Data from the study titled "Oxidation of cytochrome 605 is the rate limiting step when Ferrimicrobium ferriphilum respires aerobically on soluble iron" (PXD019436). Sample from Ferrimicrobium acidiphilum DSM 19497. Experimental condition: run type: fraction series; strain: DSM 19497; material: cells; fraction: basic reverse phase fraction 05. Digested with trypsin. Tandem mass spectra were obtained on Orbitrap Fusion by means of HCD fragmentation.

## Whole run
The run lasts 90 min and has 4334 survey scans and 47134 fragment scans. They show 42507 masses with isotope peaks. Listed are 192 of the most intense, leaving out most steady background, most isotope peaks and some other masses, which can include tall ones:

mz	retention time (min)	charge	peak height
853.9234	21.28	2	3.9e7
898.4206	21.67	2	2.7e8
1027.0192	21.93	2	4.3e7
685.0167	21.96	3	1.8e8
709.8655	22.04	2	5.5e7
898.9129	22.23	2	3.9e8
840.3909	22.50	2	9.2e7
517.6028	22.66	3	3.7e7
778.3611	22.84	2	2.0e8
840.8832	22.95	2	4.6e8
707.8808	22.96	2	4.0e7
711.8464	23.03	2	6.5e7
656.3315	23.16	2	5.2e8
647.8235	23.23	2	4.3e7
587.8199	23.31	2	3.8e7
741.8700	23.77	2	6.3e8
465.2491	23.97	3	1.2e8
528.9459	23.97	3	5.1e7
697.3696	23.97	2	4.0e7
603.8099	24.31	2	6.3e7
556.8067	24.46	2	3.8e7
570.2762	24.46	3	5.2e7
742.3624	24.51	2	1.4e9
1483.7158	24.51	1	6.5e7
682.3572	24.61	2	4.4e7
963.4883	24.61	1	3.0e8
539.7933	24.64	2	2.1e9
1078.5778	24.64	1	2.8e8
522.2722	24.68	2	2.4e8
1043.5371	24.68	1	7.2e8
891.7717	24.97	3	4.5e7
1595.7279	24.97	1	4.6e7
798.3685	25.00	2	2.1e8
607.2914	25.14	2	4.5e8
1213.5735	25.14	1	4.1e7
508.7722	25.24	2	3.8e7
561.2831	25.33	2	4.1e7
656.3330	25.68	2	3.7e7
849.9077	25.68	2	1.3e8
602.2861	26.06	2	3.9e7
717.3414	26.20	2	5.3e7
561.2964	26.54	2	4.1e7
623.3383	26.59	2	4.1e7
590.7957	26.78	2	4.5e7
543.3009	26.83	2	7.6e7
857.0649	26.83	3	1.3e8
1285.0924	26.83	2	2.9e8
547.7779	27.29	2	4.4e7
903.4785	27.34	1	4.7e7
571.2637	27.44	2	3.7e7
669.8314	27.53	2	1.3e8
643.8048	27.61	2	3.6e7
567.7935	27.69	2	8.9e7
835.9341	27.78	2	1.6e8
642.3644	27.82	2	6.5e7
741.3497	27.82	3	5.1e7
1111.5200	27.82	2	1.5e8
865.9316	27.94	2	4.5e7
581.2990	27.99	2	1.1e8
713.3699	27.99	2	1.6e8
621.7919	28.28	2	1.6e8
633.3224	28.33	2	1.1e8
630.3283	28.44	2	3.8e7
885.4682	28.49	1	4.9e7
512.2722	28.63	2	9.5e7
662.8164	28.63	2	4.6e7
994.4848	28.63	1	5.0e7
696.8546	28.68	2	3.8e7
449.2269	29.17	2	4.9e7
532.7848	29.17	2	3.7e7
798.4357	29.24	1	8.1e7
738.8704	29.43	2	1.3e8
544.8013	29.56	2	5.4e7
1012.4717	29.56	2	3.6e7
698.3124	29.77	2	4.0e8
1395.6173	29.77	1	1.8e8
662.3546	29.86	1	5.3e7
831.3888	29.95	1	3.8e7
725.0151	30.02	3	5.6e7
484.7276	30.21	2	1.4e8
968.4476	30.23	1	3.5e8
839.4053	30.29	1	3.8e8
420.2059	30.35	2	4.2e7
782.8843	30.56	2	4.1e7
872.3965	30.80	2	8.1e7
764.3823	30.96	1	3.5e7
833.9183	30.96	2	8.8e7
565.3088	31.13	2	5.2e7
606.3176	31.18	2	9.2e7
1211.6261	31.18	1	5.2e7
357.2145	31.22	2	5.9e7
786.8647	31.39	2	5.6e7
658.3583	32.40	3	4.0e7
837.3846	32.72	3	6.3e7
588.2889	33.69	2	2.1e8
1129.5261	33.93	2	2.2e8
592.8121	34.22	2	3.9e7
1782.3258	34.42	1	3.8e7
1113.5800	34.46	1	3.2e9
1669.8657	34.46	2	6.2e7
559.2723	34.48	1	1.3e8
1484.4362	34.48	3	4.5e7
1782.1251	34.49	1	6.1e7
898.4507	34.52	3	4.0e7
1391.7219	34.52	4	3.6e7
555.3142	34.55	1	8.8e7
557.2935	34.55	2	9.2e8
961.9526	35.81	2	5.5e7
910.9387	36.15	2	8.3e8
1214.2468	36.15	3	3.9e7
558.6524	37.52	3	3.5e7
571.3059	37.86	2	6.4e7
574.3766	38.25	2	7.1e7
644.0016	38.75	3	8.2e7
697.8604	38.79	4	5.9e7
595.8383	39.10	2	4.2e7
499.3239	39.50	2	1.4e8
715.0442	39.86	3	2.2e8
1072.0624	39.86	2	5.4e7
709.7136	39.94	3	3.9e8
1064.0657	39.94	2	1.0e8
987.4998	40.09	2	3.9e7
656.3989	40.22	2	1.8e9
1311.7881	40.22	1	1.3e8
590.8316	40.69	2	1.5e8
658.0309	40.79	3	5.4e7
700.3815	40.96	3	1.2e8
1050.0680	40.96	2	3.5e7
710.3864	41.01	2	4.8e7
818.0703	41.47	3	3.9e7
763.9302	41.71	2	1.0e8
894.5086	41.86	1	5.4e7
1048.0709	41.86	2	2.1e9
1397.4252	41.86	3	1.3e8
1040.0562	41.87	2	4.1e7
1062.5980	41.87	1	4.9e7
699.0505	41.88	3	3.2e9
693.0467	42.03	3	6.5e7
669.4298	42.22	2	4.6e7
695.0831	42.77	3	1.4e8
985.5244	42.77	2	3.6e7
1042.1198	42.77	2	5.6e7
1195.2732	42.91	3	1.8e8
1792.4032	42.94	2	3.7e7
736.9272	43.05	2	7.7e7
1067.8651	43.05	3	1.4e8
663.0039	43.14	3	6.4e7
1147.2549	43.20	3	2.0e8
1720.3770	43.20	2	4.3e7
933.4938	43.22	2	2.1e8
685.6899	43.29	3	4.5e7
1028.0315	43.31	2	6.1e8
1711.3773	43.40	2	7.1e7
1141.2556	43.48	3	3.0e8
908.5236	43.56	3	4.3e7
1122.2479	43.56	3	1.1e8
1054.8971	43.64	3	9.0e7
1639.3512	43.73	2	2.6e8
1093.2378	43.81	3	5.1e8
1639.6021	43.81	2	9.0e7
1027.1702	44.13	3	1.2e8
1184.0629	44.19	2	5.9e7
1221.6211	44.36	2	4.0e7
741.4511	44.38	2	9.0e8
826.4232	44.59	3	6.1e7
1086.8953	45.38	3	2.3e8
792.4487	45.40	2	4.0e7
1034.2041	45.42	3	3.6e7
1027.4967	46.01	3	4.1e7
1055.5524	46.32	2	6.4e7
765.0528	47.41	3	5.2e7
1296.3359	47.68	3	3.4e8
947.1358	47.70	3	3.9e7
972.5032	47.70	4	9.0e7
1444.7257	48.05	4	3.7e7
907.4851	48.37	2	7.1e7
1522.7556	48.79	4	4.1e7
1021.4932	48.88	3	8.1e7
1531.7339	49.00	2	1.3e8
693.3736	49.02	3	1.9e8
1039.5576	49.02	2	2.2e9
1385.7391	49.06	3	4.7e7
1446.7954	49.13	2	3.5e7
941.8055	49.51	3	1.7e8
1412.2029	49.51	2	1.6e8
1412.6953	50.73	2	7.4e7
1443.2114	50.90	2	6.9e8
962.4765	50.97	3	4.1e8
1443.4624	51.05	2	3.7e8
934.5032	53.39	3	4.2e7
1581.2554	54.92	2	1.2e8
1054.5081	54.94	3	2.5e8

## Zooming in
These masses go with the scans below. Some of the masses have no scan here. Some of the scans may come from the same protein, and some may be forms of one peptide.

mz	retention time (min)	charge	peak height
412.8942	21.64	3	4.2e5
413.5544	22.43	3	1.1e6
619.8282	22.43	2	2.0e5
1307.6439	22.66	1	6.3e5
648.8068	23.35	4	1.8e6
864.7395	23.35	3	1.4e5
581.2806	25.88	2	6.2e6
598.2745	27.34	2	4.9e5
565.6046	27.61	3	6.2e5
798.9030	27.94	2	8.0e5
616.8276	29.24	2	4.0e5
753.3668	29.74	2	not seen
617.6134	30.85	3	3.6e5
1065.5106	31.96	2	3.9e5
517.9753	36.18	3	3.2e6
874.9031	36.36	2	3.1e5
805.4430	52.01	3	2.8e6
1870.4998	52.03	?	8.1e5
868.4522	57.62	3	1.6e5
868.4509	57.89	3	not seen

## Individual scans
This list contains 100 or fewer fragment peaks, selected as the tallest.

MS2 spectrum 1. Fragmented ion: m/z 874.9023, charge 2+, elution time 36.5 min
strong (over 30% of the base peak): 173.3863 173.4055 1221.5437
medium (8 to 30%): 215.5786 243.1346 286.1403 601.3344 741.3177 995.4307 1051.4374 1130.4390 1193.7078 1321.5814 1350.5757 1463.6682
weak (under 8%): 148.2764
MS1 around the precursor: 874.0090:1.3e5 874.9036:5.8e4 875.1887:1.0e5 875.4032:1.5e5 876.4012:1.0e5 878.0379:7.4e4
Hits:
1. DGILEPDW[Oxidation]STLDESR | very low, 35%
2. DGILEP[Oxidation]DWSTLDESR | very low, 5%
3. none of these | low, 60%
The fragments leave the site open.
Source protein: NAD-dependent malic enzyme (FEAC_08740, A0A0D8FVY8), if the peptide is right
Fragment matches for the leading candidate:
  1221.54 y(10)
  1350.58 y(11)
  1463.67 y(12)
  286.14 b(3)

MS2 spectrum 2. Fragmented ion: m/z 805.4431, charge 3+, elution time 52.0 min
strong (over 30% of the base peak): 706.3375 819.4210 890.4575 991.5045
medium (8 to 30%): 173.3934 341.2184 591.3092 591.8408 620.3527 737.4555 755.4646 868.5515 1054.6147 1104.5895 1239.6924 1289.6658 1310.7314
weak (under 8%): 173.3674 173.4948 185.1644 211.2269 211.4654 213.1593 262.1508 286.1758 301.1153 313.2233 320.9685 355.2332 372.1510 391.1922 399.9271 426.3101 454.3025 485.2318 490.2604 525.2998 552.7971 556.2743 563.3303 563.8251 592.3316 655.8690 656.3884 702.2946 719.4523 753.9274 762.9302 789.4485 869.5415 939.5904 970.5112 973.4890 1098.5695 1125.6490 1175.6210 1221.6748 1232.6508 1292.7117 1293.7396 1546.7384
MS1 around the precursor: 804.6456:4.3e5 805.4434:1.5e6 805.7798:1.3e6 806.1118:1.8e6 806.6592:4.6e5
Hits:
1. LVGAITTVLADAGGAITALDTVESR | high, 99%
Source protein: NAD-dependent malic enzyme (FEAC_08740, A0A0D8FVY8)
Fragment matches:
  262.15 y(2)
  391.19 y(3)
  490.26 y(4)
  591.31 y(5)
  706.34 y(6)
  819.42 y(7)
  890.46 y(8)
  991.50 y(9)
  1104.59 y(10)
  552.80 y(10)++
  1175.62 y(11)
  1232.65 y(12)
  1289.67 y(13)
  213.16 b(2)
  341.22 b(4)
  454.30 b(5)
  755.46 b(8)
  868.55 b(9)
  939.59 b(10)
  1054.61 b(11)
  1125.65 b(12)
  1239.69 b(14)
  1310.73 b(15)
  973.49 y(9)-H2O
  737.46 b(8)-H2O
  1221.67 b(14)-H2O
  1292.71 b(15)-H2O
  185.16 a(2)
  313.22 a(4)
  426.31 a(5)
  286.18 int(AIT)
  301.12 int(DAGG)

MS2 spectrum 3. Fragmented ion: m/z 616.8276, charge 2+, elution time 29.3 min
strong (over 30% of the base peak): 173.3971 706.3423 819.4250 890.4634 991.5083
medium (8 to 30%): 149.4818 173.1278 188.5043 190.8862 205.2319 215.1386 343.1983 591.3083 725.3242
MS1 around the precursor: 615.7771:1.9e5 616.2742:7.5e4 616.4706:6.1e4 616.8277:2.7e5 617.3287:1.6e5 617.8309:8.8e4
Relative to scan 2, the neutral mass is about 1181.67 Da lighter. Recurring here: scan 2's y(5), y(6), y(7), y(8) and y(9).
Hits:
1. GAITALDTVESR | fairly high, 90%
Source protein: NAD-dependent malic enzyme (FEAC_08740, A0A0D8FVY8)
Fragment matches:
  591.31 y(5)
  706.34 y(6)
  819.43 y(7)
  890.46 y(8)
  991.51 y(9)
  343.20 b(4)
  215.14 int(IT)

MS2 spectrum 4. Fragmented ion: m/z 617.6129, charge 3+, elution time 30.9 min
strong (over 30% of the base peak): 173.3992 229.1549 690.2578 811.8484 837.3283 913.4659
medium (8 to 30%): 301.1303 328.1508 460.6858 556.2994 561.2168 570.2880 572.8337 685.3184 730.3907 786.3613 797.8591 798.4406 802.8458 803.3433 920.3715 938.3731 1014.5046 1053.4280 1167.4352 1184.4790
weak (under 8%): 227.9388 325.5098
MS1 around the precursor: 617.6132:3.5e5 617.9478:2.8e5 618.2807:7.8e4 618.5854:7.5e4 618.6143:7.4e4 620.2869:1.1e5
Hits:
1. HYEMEFTDGGKPTEPL | high, 99%
Source protein: DNA topoisomerase (ATP-hydrolyzing) (gyrBR, A0A0D8FW09)
Fragment matches:
  229.15 y(2)
  556.30 y(5)
  798.44 y(8)
  913.47 y(9)
  1014.50 y(10)
  301.13 b(2)
  561.22 b(4)
  690.26 b(5)
  837.33 b(6)
  938.37 b(7)
  1167.44 b(10)
  811.85 b(14)++
  920.37 b(7)-H2O
  460.69 b(7)-H2O++
  802.85 b(14)-H2O++
  803.34 b(14)-NH3++
  328.15 int(PTE)

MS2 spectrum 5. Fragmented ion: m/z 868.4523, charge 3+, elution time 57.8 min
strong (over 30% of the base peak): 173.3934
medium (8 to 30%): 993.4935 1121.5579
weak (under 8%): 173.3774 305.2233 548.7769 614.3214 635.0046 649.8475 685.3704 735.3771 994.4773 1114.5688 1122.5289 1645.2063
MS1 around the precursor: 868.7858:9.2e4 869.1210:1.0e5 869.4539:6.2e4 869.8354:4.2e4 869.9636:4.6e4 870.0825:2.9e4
Hits:
1. MLGNQEIQSLIAAIGAGVGEEFDIK | low, 60%
2. none of these | low, 40%
Source protein: DNA topoisomerase (ATP-hydrolyzing) (gyrBR, A0A0D8FW09), if the peptide is right
Fragment matches:
  993.49 y(9)
  1121.56 y(11)
  1114.57 b(10)

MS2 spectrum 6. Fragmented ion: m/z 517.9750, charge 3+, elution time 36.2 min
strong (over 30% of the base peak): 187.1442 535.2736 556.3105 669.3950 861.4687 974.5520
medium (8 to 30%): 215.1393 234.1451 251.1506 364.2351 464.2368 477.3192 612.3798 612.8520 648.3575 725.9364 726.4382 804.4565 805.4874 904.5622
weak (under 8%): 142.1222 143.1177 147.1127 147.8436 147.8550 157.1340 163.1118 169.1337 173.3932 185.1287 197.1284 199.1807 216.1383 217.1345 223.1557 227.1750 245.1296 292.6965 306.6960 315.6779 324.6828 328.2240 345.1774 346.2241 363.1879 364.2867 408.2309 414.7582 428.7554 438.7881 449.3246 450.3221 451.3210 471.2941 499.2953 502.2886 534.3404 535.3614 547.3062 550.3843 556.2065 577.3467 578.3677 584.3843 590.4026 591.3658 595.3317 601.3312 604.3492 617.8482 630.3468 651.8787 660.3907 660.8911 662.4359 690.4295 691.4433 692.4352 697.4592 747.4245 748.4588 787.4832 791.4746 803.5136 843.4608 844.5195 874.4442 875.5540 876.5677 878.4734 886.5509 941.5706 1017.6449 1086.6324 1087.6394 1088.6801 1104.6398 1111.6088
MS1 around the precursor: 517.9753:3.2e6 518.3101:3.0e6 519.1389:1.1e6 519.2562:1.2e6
Hits:
1. TLLLHLGGVLATESK | high, 99%
Source protein: NAD-dependent malic enzyme (FEAC_08740, A0A0D8FVY8)
Fragment matches:
  147.11 y(1)
  234.15 y(2)
  363.19 y(3)
  464.24 y(4)
  535.27 y(5)
  648.36 y(6)
  324.68 y(6)++
  747.42 y(7)
  861.47 y(9)
  974.55 y(10)
  1111.61 y(11)
  556.31 y(11)++
  612.85 y(12)++
  669.40 y(13)++
  725.94 y(14)++
  215.14 b(2)
  328.22 b(3)
  578.37 b(5)
  691.44 b(6)
  805.49 b(8)
  904.56 b(9)
  1017.64 b(10)
  1088.68 b(11)
  345.18 y(3)-H2O
  630.35 y(6)-H2O
  315.68 y(6)-H2O++
  843.46 y(9)-H2O
  547.31 y(11)-H2O++
  660.39 y(13)-H2O++
  197.13 b(2)-H2O
  787.48 b(8)-H2O
  886.55 b(9)-H2O
  187.14 a(2)
  876.57 a(9)
  157.13 int(LA-CO)
  185.13 int(LA)
  199.18 int(LL-CO)
  223.16 int(LH-CO)
  227.18 int(LL)
  251.15 int(LH)
  364.24 int(LLH)
  477.32 int(LLLH)
  660.89 y(13)-H2O++ iso1
  726.44 y(14)++ iso1

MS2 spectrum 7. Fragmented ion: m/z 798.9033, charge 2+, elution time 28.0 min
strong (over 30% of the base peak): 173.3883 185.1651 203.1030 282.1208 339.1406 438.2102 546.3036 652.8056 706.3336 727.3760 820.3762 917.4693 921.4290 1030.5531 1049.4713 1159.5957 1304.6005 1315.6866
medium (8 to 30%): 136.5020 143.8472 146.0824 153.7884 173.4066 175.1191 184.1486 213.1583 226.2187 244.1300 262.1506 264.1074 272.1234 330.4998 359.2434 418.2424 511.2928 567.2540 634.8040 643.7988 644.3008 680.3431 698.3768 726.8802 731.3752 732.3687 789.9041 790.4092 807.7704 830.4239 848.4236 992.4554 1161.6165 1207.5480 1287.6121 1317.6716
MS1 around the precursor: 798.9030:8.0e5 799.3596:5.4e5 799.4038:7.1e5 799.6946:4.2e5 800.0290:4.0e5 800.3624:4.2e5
Hits:
1. SGHGVELSVAGEDLAR | high, 99%
Source protein: HTH-type transcriptional activator CmpR (cmpR1, A0A0D8FX75)
Fragment matches:
  175.12 y(1)
  359.24 y(3)
  731.38 y(7)
  917.47 y(9)
  1030.55 y(10)
  1159.60 y(11)
  1315.69 y(13)
  726.88 y(14)++
  282.12 b(3)
  339.14 b(4)
  438.21 b(5)
  567.25 b(6)
  680.34 b(7)
  264.11 b(3)-H2O
  848.42 b(9)-H2O
  789.90 precursor-H2O++
  790.41 precursor-H2O++ iso1

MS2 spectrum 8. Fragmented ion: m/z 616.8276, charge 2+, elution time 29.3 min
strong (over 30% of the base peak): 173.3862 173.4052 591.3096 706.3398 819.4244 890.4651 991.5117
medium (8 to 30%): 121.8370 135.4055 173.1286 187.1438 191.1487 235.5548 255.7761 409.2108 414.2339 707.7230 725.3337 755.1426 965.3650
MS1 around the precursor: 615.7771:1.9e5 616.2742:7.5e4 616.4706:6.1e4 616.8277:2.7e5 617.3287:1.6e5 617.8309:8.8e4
The same precursor as scan 3 and at about the same time. Shared peaks include that scan's y(5), y(6), y(7), y(8) and y(9).
Hits:
1. GAITALDTVESR | fairly high, 90%
Source protein: NAD-dependent malic enzyme (FEAC_08740, A0A0D8FVY8)
Fragment matches:
  591.31 y(5)
  706.34 y(6)
  819.42 y(7)
  890.47 y(8)
  991.51 y(9)
  414.23 b(5)

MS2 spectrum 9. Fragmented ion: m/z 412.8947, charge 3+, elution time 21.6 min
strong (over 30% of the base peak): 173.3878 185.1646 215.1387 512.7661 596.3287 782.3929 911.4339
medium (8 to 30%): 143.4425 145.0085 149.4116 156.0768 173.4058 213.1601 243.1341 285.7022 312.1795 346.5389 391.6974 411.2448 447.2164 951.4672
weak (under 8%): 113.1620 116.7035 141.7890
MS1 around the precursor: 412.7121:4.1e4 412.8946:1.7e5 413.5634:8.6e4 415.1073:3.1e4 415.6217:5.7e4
Hits:
1. IVIEGEGQVRH | high, 99%
Source protein: Gamma-glutamyl phosphate reductase (proA, A0A0D8FY30)
Fragment matches:
  156.08 y(1)
  312.18 y(2)
  411.24 y(3)
  596.33 y(5)
  782.39 y(7)
  391.70 y(7)++
  911.43 y(8)
  512.77 y(9)++
  213.16 b(2)
  447.22 y(8)-H2O++
  185.16 a(2)
  215.14 int(IE-CO)
  243.13 int(IE)

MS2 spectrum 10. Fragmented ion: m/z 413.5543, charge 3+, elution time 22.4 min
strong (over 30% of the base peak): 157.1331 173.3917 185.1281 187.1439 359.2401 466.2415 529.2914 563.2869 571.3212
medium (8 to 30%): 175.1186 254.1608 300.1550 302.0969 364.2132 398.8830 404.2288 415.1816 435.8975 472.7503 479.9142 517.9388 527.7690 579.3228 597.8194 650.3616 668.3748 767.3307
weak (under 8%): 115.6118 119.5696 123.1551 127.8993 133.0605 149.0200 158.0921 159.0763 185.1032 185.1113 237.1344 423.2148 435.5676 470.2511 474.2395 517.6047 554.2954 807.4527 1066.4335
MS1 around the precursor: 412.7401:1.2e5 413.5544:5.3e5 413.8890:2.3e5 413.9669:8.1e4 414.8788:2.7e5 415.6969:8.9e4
Hits:
1. LADDPRPDLAR | high, 99%
Source protein: Transketolase C-terminal domain-containing protein (FEAC_09690, A0A0D8FYA3)
Fragment matches:
  175.12 y(1)
  359.24 y(3)
  571.32 y(5)
  364.21 y(6)++
  470.25 y(8)++
  527.77 y(9)++
  563.29 y(10)++
  185.13 b(2)
  300.16 b(3)
  415.18 b(4)
  158.09 y(1)-NH3
  554.30 y(5)-NH3
  807.45 y(7)-NH3
  404.23 y(7)-NH3++
  157.13 a(2)
  254.16 int(PR)
  302.10 int(ADD)
  466.24 int(DPRP)
  579.32 int(PRPDL)
  650.36 int(PRPDLA)

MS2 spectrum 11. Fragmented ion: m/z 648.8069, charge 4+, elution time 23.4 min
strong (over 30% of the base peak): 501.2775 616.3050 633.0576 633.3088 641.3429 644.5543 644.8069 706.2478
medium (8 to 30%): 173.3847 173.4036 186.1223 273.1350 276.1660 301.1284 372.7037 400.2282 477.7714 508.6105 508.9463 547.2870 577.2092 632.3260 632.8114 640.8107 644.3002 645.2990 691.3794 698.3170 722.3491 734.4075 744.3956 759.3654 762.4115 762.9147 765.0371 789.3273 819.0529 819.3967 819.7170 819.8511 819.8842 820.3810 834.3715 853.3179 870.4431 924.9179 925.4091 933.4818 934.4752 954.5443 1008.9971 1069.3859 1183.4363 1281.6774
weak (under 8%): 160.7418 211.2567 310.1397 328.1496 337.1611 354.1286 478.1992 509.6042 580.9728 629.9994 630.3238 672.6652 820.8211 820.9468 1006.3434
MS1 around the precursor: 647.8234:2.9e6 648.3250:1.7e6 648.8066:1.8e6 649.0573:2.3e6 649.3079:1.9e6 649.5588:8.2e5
Hits:
1. HYEM[Oxidation]EFTDGGKPTEPLKDTGPAR | high, 99%
Source protein: DNA topoisomerase (ATP-hydrolyzing) (gyrBR, A0A0D8FW09)
Fragment matches:
  400.23 y(4)
  501.28 y(5)
  616.31 y(6)
  744.40 y(7)
  372.70 y(7)++
  954.54 y(9)
  477.77 y(9)++
  1281.68 y(12)
  641.34 y(12)++
  762.41 y(15)++
  508.61 y(15)+++
  870.44 y(17)++
  672.67 y(19)+++
  819.05 y(22)+++
  301.13 b(2)
  577.21 b(4)
  706.25 b(5)
  853.32 b(6)
  1069.39 b(8)
  1183.44 b(10)
  924.92 b(16)++
  273.14 a(2)
  644.30 precursor-H2O++++
  644.55 precursor-NH3++++
  186.12 int(GK)
  310.14 int(PTE-H2O)
  328.15 int(PTE)
  644.81 precursor-NH3++++ iso1
  762.91 y(15)++ iso1

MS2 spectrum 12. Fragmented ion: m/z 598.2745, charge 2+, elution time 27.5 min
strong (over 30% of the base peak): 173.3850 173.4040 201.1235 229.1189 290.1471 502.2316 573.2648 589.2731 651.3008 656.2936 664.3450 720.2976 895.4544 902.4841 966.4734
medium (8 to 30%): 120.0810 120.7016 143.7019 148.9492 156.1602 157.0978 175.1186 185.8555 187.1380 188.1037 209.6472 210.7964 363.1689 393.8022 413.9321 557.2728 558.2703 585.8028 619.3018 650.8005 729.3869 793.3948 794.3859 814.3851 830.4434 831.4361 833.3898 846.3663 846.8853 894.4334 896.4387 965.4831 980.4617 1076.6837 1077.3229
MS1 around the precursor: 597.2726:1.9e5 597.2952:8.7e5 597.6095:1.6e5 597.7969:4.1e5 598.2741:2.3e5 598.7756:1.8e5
Hits:
1. QSFLM[Oxidation]APDDR | high, 99%
Source protein: Putative deoxyribonuclease YcfH (ycfH, A0A0D8FX32)
Fragment matches:
  175.12 y(1)
  290.15 y(2)
  502.23 y(4)
  573.26 y(5)
  720.30 y(6)
  833.39 y(7)
  980.46 y(8)
  363.17 b(3)
  188.10 a(2)
  589.27 precursor-H2O++
  120.08 imm. F

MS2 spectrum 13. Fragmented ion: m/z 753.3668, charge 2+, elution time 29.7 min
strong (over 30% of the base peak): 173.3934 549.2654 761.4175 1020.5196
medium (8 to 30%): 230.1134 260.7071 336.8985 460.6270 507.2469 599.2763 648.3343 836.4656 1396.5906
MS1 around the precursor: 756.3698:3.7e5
Hits:
1. EVDAAC[Carbamidomethyl]VLVN[Deamidated]ASTR | medium, 80%
2. none of these | very low, 20%
Source protein: Gamma-glutamyl phosphate reductase (proA, A0A0D8FY30), if the peptide is right
Fragment matches:
  549.27 y(5)
  648.33 y(6)
  761.42 y(7)
  1020.52 y(9)

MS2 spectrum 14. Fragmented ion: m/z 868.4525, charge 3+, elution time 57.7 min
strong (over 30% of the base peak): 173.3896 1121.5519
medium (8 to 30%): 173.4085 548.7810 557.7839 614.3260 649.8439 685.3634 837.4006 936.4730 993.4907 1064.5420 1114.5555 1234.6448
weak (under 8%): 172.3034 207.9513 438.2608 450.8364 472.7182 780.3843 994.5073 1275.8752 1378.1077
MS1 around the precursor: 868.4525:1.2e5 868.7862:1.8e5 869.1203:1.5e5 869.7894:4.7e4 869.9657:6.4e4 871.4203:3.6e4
Hits:
1. MLGNQEIQSLIAAIGAGVGEEFDIK | fairly high, 90%
Source protein: DNA topoisomerase (ATP-hydrolyzing) (gyrBR, A0A0D8FW09)
Fragment matches:
  780.38 y(6)
  837.40 y(7)
  936.47 y(8)
  993.49 y(9)
  1064.54 y(10)
  1121.55 y(11)
  1234.64 y(12)
  1114.56 b(10)

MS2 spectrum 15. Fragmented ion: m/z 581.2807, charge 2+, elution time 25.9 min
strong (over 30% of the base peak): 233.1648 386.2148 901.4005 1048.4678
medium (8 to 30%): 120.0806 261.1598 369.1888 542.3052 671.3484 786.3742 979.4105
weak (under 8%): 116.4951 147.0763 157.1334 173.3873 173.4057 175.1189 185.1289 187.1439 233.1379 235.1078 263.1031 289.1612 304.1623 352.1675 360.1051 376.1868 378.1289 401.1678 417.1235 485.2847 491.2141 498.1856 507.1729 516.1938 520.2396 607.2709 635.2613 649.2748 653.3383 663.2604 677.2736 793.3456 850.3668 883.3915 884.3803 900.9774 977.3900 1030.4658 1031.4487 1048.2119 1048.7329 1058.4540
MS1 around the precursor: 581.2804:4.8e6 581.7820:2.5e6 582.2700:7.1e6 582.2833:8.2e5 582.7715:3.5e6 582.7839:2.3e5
Hits:
1. IFDDEGVPNR | high, 99%
Source protein: Putative deoxyribonuclease YcfH (ycfH, A0A0D8FX32)
Fragment matches:
  175.12 y(1)
  289.16 y(2)
  386.21 y(3)
  485.28 y(4)
  542.31 y(5)
  671.35 y(6)
  786.37 y(7)
  901.40 y(8)
  1048.47 y(9)
  261.16 b(2)
  376.19 b(3)
  491.21 b(4)
  677.27 b(6)
  369.19 y(3)-NH3
  653.34 y(6)-H2O
  883.39 y(8)-H2O
  884.38 y(8)-NH3
  1030.47 y(9)-H2O
  1031.45 y(9)-NH3
  233.16 a(2)
  235.11 int(FD-CO)
  263.10 int(FD)
  360.11 int(DDE)
  378.13 int(FDD)
  401.17 int(DEGV)
  417.12 int(DDEG)
  507.17 int(FDDE)
  120.08 imm. F
Likely also present: AIEGWSTDER (2+, m/z 582.27): b(2) 185.13, y(2) 304.16, y(4) 520.24, y(5) 607.27, y(6) 793.35, y(7) 850.37, y(8) 979.41

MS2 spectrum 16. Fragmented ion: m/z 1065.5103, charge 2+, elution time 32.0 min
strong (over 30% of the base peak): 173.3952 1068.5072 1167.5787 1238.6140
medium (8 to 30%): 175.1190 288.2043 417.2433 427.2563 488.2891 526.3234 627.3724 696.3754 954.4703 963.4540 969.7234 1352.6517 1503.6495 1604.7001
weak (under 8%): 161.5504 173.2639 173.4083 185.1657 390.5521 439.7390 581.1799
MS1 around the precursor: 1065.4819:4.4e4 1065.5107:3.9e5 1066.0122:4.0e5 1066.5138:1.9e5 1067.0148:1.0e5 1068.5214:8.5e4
Hits:
1. LVVDVTC[Trioxidation]NAVNEEHAAELR | fairly high, 90%
Source protein: NAD-dependent malic enzyme (FEAC_08740, A0A0D8FVY8)
Fragment matches:
  175.12 y(1)
  288.20 y(2)
  417.24 y(3)
  488.29 y(4)
  696.38 y(6)
  954.47 y(8)
  1068.51 y(9)
  1167.58 y(10)
  1238.61 y(11)
  1352.65 y(12)
  1503.65 y(13)
  1604.70 y(14)
  427.26 b(4)
  526.32 b(5)
  627.37 b(6)
  963.45 b(9)
  185.17 a(2)

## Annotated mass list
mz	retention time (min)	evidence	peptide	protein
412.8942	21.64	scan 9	IVIEGEGQVRH	proA
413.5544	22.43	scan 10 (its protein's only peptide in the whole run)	LADDPRPDLAR	Transketolase C-terminal domain-containing protein (A0A0D8FYA3) (rests on one peptide)
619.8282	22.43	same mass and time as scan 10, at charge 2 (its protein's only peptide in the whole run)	LADDPRPDLAR	Transketolase C-terminal domain-containing protein (A0A0D8FYA3) (rests on one peptide)
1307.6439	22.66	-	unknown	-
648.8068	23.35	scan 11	HYEM[Oxidation]EFTDGGKPTEPLKDTGPAR	gyrBR
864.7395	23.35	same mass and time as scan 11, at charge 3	HYEM[Oxidation]EFTDGGKPTEPLKDTGPAR	gyrBR
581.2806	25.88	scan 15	IFDDEGVPNR	ycfH
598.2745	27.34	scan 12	QSFLM[Oxidation]APDDR	ycfH
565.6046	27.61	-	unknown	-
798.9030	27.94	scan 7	SGHGVELSVAGEDLAR	cmpR1
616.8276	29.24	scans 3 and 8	GAITALDTVESR	NAD-dependent malic enzyme (A0A0D8FVY8)
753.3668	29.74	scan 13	EVDAAC[Carbamidomethyl]VLVN[Deamidated]ASTR (uncertain)	proA, if the peptide is right
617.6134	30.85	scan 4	HYEMEFTDGGKPTEPL	gyrBR
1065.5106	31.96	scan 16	LVVDVTC[Trioxidation]NAVNEEHAAELR	NAD-dependent malic enzyme (A0A0D8FVY8)
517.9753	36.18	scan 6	TLLLHLGGVLATESK	NAD-dependent malic enzyme (A0A0D8FVY8)
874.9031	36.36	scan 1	DGILEPDW[Oxidation]STLDESR (only a guess)	NAD-dependent malic enzyme (A0A0D8FVY8), if the peptide is right
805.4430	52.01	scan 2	LVGAITTVLADAGGAITALDTVESR	NAD-dependent malic enzyme (A0A0D8FVY8)
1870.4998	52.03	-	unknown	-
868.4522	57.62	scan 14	MLGNQEIQSLIAAIGAGVGEEFDIK	gyrBR
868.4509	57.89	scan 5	MLGNQEIQSLIAAIGAGVGEEFDIK (uncertain)	gyrBR, if the peptide is right

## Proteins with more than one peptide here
- Scans 2, 3, 6, 8 and 16: 4 peptides of NAD-dependent malic enzyme (FEAC_08740, A0A0D8FVY8). These scans cover residues 21-45, 49-67 and 85-99 of its 460 residues. Scan 1 may belong here too.
- Scans 4, 11 and 14: 3 peptides of DNA topoisomerase (ATP-hydrolyzing) (gyrBR, A0A0D8FW09). These scans cover residues 144-166 and 470-494 of its 642 residues. Scan 5 may belong here too.
- Scans 12 and 15: 2 peptides of Putative deoxyribonuclease YcfH (ycfH, A0A0D8FX32). These scans cover residues 143-152 and 191-200 of its 258 residues.